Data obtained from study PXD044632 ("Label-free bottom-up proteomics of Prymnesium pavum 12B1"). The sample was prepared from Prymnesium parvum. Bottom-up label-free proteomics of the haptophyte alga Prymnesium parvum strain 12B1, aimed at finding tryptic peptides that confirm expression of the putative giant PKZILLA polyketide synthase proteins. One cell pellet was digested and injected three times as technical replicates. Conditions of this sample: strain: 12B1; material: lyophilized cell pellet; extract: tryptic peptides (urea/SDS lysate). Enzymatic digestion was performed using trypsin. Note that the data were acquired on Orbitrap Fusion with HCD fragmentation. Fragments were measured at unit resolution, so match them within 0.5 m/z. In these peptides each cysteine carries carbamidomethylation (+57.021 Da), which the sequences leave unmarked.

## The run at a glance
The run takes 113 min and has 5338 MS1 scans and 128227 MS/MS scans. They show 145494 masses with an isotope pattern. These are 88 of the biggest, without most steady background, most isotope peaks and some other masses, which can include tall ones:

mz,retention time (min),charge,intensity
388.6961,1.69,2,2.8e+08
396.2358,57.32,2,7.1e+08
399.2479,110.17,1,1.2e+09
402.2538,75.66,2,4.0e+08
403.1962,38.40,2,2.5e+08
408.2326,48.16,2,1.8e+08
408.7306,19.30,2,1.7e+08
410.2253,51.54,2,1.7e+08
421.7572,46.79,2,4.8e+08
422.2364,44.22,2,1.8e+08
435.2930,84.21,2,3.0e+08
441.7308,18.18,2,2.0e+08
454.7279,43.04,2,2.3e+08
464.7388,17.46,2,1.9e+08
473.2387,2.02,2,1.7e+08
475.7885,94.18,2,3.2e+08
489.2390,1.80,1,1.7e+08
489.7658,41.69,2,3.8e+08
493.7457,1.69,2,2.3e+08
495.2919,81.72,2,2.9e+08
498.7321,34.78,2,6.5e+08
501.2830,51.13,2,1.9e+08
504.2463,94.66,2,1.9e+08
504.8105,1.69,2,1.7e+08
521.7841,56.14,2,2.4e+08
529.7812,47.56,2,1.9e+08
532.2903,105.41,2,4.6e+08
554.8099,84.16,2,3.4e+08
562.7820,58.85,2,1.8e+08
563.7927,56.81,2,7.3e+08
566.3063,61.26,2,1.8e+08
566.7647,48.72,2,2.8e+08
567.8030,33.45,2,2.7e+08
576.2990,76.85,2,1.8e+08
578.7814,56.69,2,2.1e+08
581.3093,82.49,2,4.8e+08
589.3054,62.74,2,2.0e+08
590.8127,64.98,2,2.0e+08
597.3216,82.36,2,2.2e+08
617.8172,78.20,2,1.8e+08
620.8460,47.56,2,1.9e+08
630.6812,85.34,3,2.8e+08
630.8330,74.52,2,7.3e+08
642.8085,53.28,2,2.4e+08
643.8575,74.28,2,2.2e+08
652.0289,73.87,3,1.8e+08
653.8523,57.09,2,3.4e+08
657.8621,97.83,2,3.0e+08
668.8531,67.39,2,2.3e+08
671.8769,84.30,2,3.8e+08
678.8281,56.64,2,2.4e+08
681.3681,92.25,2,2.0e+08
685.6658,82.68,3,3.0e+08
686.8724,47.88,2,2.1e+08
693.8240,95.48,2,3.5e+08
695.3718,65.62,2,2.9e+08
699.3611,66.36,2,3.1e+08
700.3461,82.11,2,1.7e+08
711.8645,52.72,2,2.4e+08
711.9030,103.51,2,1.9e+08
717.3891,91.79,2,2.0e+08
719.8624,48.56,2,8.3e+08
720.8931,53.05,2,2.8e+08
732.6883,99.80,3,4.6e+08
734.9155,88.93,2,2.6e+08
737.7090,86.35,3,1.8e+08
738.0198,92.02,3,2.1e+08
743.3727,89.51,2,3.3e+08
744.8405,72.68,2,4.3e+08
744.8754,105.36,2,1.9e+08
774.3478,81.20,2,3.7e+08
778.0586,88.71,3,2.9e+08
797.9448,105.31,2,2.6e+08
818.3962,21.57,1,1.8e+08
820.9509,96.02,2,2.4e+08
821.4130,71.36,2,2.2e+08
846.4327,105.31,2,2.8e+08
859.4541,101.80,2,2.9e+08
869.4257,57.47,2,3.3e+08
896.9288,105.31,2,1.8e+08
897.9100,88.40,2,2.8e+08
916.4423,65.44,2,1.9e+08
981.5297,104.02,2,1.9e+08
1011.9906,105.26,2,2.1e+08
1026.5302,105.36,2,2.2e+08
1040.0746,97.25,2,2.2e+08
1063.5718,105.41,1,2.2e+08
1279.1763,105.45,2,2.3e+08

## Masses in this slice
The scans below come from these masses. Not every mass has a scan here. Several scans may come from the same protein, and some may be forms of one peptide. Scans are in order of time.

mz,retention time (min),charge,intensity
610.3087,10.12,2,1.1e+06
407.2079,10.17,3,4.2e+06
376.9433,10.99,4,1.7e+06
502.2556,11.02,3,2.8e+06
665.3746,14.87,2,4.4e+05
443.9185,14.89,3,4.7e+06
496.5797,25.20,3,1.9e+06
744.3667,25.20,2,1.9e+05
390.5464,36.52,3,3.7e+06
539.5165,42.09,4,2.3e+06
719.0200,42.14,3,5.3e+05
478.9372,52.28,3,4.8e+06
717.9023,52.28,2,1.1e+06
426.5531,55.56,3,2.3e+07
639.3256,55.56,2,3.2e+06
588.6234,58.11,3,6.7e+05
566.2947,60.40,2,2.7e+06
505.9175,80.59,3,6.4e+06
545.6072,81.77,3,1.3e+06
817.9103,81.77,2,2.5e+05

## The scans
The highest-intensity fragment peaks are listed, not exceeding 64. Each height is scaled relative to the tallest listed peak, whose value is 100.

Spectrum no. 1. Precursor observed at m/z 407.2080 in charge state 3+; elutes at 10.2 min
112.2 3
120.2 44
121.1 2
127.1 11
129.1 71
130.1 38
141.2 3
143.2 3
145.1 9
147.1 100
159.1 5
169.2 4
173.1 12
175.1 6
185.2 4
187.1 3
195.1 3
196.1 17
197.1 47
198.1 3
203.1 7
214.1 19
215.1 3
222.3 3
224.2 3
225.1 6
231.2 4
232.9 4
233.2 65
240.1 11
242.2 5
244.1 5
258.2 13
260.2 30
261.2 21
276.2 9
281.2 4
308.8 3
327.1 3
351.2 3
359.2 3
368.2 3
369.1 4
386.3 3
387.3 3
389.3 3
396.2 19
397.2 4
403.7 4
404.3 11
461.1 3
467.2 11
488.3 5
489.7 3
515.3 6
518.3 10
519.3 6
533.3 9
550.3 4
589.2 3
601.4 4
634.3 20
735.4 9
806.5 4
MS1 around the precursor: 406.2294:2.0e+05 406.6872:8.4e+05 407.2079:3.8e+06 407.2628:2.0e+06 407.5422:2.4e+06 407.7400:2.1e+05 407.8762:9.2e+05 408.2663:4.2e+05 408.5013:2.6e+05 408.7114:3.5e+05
Assignments:
147.1	y(1)
129.1	y(1)-H2O
634.3	y(5)
396.2	b(4)-H2O
214.1	a(2)
258.2	y(2)-H2O or y(4)-H2O++
404.3	y(3)
467.2	b(5)-H2O
533.3	y(4)
735.4	y(6)
276.2	y(2)
225.1	b(2)-NH3
515.3	y(4)-H2O
242.2	b(2)
806.5	y(7)
403.7	y(7)++
281.2	b(3)-H2O
489.7	y(9)++
224.2	b(2)-H2O
368.2	y(6)++
Putative IDs:
  QIGDATTEKEK: 99%
Source protein: Crinkler (CRN) family protein (AB1Y20_007406, A0AB34IUX1)

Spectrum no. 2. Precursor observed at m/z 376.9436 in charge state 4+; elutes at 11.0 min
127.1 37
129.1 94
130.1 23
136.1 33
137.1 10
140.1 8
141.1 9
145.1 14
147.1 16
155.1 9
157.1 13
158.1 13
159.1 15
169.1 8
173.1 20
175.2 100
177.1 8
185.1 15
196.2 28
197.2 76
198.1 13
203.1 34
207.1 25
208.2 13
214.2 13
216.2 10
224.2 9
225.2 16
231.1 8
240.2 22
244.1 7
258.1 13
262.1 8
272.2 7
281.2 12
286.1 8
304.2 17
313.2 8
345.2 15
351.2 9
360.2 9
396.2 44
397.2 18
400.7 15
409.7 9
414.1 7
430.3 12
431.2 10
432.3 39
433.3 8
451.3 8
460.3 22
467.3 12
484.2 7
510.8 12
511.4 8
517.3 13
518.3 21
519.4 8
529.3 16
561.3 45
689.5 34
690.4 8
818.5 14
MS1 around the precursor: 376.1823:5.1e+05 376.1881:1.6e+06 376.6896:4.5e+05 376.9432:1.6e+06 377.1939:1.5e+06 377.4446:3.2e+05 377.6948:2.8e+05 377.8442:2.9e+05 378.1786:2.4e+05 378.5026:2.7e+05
Relative to scan 1, the neutral mass is about 285.14 Da heavier. Shifted by that mass, divided by the ion's charge: that scan's y(1) to 432.3 (y(3) here), y(2) to 561.3 (y(4) here), y(3) to 689.5 (y(5) here), y(4) to 818.5 (y(6) here), y(6)++ to 510.8 (y(8)++ here).
Assignments:
175.2	y(1)
561.3	y(4)
432.3	y(3)
689.5	y(5)
460.3	y(7)++
304.2	y(2)
225.2	b(2)-NH3
818.5	y(6)
214.2	a(2)
157.1	y(1)-H2O
281.2	b(3)-H2O or y(4)++
467.3	b(5)-H2O
510.8	y(8)++
224.2	b(2)-H2O
409.7	y(6)++
433.3	y(3) isotope
690.4	y(5) isotope
451.3	y(7)-H2O++
286.1	y(2)-H2O
414.1	b(4)
Putative IDs:
  QIGDATTEKEKER: 99%
Source protein: Crinkler (CRN) family protein (AB1Y20_007406, A0AB34IUX1)

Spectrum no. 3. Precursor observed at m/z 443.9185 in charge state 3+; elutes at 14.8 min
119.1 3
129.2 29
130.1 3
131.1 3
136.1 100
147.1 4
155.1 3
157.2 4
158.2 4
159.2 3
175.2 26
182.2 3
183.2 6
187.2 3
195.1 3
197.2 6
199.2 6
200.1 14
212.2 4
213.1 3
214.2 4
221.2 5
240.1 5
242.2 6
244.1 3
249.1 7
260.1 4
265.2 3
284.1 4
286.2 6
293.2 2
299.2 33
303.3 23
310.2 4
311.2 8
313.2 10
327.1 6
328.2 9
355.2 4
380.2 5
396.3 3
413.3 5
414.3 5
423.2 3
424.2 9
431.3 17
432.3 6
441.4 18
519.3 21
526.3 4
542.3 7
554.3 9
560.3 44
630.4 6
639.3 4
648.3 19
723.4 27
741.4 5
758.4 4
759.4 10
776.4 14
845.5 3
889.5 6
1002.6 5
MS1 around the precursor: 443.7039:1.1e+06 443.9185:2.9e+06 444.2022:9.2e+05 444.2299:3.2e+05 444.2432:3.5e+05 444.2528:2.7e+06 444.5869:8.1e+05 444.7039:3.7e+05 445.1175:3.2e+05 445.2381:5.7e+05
Assignments:
175.2	y(1)
303.3	y(2)
519.3	y(4)
648.3	y(5)
776.4	y(6)
200.1	b(2)
759.4	y(6)-NH3
328.2	b(3)
424.2	b(4)-NH3
554.3	b(5)
889.5	y(7)
286.2	y(2)-NH3
183.2	b(2)-NH3
221.2	b(4)++
414.3	y(3)-H2O
1002.6	y(8)
157.2	y(1)-H2O
310.2	b(3)-H2O
758.4	y(6)-H2O
182.2	b(2)-H2O
Putative IDs:
  KAQLLQESEKR: 99%
Source protein: Crinkler (CRN) family protein (AB1Y20_007406, A0AB34IUX1)

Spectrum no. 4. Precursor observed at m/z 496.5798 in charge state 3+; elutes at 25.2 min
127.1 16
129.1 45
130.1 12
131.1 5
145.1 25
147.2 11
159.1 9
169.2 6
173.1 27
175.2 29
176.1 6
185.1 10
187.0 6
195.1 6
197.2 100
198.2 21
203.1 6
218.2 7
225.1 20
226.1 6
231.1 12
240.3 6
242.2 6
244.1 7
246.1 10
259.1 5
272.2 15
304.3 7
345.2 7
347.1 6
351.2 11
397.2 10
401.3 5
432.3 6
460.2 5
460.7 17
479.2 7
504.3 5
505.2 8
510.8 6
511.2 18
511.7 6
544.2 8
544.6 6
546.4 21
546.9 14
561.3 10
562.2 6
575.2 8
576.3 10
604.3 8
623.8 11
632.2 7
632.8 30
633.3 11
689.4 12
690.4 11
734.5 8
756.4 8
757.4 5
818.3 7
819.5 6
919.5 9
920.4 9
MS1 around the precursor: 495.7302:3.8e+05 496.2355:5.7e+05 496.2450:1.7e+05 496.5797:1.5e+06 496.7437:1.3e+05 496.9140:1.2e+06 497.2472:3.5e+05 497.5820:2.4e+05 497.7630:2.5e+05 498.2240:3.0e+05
Against scan 2, the neutral mass is about 17.03 Da lighter. Recurring here: scan 2's y(1), y(2), y(3), y(4), y(5), y(6), y(7)++ and y(8)++. Shifted by that mass: that scan's b(4) to 397.2.
Assignments:
197.2	a(2)
175.2	y(1)
546.4	y(9)++
225.1	b(2)
511.2	y(8)++
460.7	y(7)++
689.4	y(5)
397.2	b(4)
561.3	y(4)
919.5	y(7)
544.2	y(4)-NH3
818.3	y(6)
345.2	y(5)++
304.3	y(2)
432.3	y(3)
Putative IDs:
  (pyro)-QIGDATTEKEKER: 99%
Source protein: Crinkler (CRN) family protein (AB1Y20_007406, A0AB34IUX1)

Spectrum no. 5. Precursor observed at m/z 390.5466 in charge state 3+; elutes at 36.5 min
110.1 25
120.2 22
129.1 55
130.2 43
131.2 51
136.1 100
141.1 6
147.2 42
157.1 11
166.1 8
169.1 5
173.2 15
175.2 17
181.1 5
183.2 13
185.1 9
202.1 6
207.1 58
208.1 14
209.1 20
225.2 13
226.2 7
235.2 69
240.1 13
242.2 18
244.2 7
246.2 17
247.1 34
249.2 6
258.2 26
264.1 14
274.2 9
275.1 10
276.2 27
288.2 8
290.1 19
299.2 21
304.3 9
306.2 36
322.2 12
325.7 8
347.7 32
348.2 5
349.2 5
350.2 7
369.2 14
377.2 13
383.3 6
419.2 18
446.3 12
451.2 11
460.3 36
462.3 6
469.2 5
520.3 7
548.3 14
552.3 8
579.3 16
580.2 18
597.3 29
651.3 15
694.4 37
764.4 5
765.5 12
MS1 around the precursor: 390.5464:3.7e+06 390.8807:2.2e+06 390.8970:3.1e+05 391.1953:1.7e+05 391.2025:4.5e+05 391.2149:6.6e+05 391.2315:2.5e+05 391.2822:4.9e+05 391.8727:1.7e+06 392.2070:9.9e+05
Assignments:
136.1	immonium Y
129.1	y(1)-H2O
147.2	y(1)
694.4	y(6)
460.3	y(4)
347.7	y(6)++
597.3	y(5)
276.2	y(2)
258.2	y(2)-H2O
110.1	immonium H
299.2	y(5)++
242.2	b(2)
579.3	y(5)-H2O
377.2	a(3)
225.2	b(2)-NH3
765.5	y(7)
383.3	y(7)++
764.4	b(7)-NH3
Putative IDs:
  LQYAPHAIEK: 98%
Source protein: alanine--glyoxylate transaminase (AB1Y20_022854, A0AB34JE10)

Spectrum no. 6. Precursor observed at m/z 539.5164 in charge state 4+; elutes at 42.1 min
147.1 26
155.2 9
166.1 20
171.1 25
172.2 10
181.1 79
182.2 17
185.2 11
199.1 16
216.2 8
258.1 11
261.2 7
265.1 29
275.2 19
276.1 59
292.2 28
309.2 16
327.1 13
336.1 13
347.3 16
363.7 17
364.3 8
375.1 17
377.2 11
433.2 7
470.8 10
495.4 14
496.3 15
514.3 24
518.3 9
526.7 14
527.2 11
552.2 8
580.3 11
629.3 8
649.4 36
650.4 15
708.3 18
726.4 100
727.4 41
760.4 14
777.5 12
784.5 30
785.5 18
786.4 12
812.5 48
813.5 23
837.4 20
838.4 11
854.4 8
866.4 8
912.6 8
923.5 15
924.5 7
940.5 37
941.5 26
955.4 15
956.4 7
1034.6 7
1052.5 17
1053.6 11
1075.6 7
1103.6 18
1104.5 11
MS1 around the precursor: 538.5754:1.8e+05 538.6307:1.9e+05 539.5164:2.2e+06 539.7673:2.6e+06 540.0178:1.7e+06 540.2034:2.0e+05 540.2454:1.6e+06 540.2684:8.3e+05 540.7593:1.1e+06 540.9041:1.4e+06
Assignments:
726.4	y(6)
276.1	y(2)
812.5	b(15)-H2O++
727.4	y(6) isotope
940.5	b(9) or b(17)++
292.2	b(2)
147.1	y(1)
514.3	y(4)
837.4	y(7)-NH3
275.2	b(2)-NH3
708.3	y(6)-H2O
1103.6	b(10)
363.7	y(6)++
1052.5	y(9)
923.5	y(17)-H2O++ or b(9)-NH3
496.3	y(4)-H2O
955.4	y(8)
526.7	y(9)++
838.4	y(7)-NH3 isotope
377.2	y(3)
1104.5	b(10) isotope
1053.6	y(9) isotope
470.8	b(9)++
629.3	y(5)
552.2	b(10)++
854.4	y(7)
956.4	y(8) isotope
1034.6	y(9)-H2O
1075.6	a(10)
Putative IDs:
  YQGIRPAPGYPTQPDHTEK: 99%
Source protein: methionine synthase (AB1Y20_000608, A0AB34K906)

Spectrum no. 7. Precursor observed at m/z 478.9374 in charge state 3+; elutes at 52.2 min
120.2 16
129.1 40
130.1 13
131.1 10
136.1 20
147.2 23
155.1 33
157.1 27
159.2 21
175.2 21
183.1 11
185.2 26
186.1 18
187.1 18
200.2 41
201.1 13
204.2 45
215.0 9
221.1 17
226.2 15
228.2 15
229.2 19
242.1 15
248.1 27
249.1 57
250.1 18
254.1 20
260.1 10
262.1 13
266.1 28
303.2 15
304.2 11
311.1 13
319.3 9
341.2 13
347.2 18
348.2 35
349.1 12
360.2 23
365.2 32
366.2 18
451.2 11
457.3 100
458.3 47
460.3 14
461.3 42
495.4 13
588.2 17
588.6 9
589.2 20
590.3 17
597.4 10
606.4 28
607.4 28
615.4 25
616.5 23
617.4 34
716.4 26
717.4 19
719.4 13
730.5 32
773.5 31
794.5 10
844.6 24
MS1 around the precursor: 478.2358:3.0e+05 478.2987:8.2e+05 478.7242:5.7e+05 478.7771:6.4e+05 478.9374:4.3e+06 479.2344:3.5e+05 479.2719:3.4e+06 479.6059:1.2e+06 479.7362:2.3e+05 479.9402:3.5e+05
Assignments:
457.3	y(5)
249.1	b(2)-NH3
204.2	y(2)
461.3	b(4)-NH3
129.1	y(1)-H2O
348.2	b(3)-NH3
365.2	b(3)
266.1	b(2)
606.4	b(5)
248.1	b(2)-H2O
716.4	y(8)
615.4	y(7)
360.2	y(4)
147.2	y(1)
229.2	y(5)++
303.2	y(3)
460.3	b(4)-H2O
719.4	b(6)
183.1	b(3)++
Putative IDs:
  QHVLQLTGTPGVGK: 99%
Source protein: Crinkler (CRN) family protein (AB1Y20_007406, A0AB34IUX1)

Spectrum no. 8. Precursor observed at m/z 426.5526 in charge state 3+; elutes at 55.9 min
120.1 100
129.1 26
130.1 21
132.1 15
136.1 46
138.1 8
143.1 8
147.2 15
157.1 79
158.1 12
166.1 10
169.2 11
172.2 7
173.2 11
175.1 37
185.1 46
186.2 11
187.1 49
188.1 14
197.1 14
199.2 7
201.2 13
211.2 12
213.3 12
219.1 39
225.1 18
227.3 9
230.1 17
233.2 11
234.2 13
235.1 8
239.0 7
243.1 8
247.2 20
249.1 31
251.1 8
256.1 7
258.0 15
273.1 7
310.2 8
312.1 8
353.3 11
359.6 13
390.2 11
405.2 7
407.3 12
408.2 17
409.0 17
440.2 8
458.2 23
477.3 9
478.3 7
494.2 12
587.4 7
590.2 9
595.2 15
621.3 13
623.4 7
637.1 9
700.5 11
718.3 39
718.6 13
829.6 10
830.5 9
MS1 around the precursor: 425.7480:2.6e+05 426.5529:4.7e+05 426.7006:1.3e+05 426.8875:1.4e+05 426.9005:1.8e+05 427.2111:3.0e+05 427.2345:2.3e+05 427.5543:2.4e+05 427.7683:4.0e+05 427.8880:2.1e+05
Assignments:
120.1	immonium F
157.1	a(2)
136.1	immonium Y
185.1	b(2)
718.3	y(6)
129.1	y(1)-H2O
458.2	y(4)
147.2	y(1)
359.6	y(6)++
621.3	y(5)
234.2	y(2)
440.2	y(4)-H2O
256.1	a(3)
Putative IDs:
  ALVFEPYSHSK: 99%
Source protein: Crinkler (CRN) family protein (AB1Y20_007406, A0AB34IUX1)

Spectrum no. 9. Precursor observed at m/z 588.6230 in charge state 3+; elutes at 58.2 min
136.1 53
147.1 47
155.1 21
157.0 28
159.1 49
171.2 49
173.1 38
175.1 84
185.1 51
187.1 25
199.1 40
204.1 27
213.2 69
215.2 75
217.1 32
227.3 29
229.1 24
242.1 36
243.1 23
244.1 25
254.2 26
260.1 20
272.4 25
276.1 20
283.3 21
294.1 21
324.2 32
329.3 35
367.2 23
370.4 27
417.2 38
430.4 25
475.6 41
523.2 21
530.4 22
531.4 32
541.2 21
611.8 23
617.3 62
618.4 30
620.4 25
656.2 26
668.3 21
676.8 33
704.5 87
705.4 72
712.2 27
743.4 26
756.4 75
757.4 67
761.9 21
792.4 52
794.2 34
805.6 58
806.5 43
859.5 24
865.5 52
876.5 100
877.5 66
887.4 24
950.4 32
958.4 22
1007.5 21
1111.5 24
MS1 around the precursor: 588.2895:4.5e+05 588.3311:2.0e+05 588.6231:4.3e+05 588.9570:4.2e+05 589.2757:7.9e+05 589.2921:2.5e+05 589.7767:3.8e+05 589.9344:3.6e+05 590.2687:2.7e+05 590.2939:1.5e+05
Assignments:
876.5	y(8)
704.5	y(6)
175.1	y(1)
756.4	b(7)
877.5	y(8) isotope
617.3	y(5) or b(12)++
805.6	y(7)
417.2	y(3)
329.3	b(3)
887.4	b(8)
859.5	y(8)-NH3 or a(8)
611.8	y(11)++
958.4	b(9)
530.4	y(4) or b(10)++
541.2	b(5)
523.2	b(5)-H2O
1007.5	y(9)
Putative IDs:
  KAEPDNTMATSSLLER via the M+1 peak: 99%
Source protein: Inositol-pentakisphosphate 2-kinase (AB1Y20_010248, A0AB34K7F4)

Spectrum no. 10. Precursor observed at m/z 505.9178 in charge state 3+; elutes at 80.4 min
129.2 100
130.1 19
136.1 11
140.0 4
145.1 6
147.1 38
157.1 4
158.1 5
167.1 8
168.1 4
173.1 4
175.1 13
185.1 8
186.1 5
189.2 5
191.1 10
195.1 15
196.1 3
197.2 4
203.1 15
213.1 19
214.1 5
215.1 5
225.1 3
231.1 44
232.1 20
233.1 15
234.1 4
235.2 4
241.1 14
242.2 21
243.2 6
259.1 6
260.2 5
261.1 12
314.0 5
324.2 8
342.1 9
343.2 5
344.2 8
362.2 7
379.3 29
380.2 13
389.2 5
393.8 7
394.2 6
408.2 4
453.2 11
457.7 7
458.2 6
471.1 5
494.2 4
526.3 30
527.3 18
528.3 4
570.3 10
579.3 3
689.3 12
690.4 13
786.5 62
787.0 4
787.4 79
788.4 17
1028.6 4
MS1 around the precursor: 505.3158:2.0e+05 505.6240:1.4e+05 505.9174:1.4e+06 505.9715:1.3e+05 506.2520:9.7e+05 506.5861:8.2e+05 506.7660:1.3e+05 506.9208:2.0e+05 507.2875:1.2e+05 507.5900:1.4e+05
Assignments:
786.5	y(6)
231.1	a(2)
526.3	y(4)
379.3	y(3)
241.1	b(2)-H2O
175.1	y(1)
689.3	y(5)
136.1	immonium Y
342.1	b(3)-H2O
393.8	y(6)++
457.7	y(7)++
362.2	y(3)-NH3
259.1	b(2)
215.1	y(2)-NH3
158.1	y(1)-NH3
Putative IDs:
  EETELKPYFFGR: 99%
Source protein: Crinkler (CRN) family protein (AB1Y20_007406, A0AB34IUX1)

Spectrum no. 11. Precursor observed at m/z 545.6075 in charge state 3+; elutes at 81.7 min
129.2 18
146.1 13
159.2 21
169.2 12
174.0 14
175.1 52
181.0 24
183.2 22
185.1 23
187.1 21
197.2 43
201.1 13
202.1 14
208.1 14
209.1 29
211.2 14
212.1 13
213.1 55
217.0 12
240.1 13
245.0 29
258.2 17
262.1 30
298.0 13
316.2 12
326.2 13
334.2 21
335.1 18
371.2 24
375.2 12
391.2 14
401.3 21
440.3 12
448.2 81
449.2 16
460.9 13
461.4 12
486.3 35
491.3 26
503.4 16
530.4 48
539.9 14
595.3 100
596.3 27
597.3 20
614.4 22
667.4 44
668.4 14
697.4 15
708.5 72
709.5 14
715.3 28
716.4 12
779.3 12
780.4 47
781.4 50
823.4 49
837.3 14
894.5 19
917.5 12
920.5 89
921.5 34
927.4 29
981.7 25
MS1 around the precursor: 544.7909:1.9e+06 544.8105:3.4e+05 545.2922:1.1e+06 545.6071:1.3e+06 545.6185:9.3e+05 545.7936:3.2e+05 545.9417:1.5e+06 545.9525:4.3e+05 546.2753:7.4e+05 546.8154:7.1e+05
Assignments:
595.3	y(4)
920.5	y(7)
448.2	y(3)
708.5	y(5)
175.1	y(1)
823.4	y(6)
486.3	b(4)
921.5	y(7) isotope
262.1	y(2)
927.4	b(8)
715.3	b(6)
371.2	b(3)
614.4	b(5)
159.2	immonium W
258.2	b(2)
449.2	y(3) isotope
697.4	b(6)-H2O
709.5	y(5) isotope
539.9	parent-H2O+++
240.1	b(2)-H2O
460.9	y(7)++
716.4	b(6) isotope
Putative IDs:
  KEIDQTPDIFWSR: 99%
Source protein: Uncharacterized protein (AB1Y20_018303, A0AB34JRV2)

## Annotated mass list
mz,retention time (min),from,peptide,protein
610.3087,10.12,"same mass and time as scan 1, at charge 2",QIGDATTEKEK,Crinkler (CRN) family protein (A0AB34IUX1)
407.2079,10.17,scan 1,QIGDATTEKEK,Crinkler (CRN) family protein (A0AB34IUX1)
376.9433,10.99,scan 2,QIGDATTEKEKER,Crinkler (CRN) family protein (A0AB34IUX1)
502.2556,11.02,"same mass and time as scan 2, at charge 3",QIGDATTEKEKER,Crinkler (CRN) family protein (A0AB34IUX1)
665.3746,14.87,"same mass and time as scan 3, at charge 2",KAQLLQESEKR,Crinkler (CRN) family protein (A0AB34IUX1)
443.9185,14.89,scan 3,KAQLLQESEKR,Crinkler (CRN) family protein (A0AB34IUX1)
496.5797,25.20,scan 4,(pyro)-QIGDATTEKEKER,Crinkler (CRN) family protein (A0AB34IUX1)
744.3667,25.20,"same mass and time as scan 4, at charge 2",(pyro)-QIGDATTEKEKER,Crinkler (CRN) family protein (A0AB34IUX1)
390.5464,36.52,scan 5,LQYAPHAIEK,alanine--glyoxylate transaminase (A0AB34JE10)
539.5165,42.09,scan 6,YQGIRPAPGYPTQPDHTEK,methionine synthase (A0AB34K906)
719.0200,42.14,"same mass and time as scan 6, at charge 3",YQGIRPAPGYPTQPDHTEK,methionine synthase (A0AB34K906)
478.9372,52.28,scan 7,QHVLQLTGTPGVGK,Crinkler (CRN) family protein (A0AB34IUX1)
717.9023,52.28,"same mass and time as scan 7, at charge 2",QHVLQLTGTPGVGK,Crinkler (CRN) family protein (A0AB34IUX1)
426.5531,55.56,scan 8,ALVFEPYSHSK,Crinkler (CRN) family protein (A0AB34IUX1)
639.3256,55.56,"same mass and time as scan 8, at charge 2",ALVFEPYSHSK,Crinkler (CRN) family protein (A0AB34IUX1)
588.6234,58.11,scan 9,KAEPDNTMATSSLLER via the M+1 peak,Inositol-pentakisphosphate 2-kinase (A0AB34K7F4)
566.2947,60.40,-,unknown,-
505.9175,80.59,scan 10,EETELKPYFFGR,Crinkler (CRN) family protein (A0AB34IUX1)
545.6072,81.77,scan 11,KEIDQTPDIFWSR,Uncharacterized protein (A0AB34JRV2)
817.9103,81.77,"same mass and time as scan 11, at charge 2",KEIDQTPDIFWSR,Uncharacterized protein (A0AB34JRV2)

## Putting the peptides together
- Scans 1, 2, 3, 4, 7, 8 and 10: 6 peptides of Crinkler (CRN) family protein (AB1Y20_007406, A0AB34IUX1). These scans cover residues 59-71, 105-115, 134-145, 194-207 and 518-528 of its 686 residues.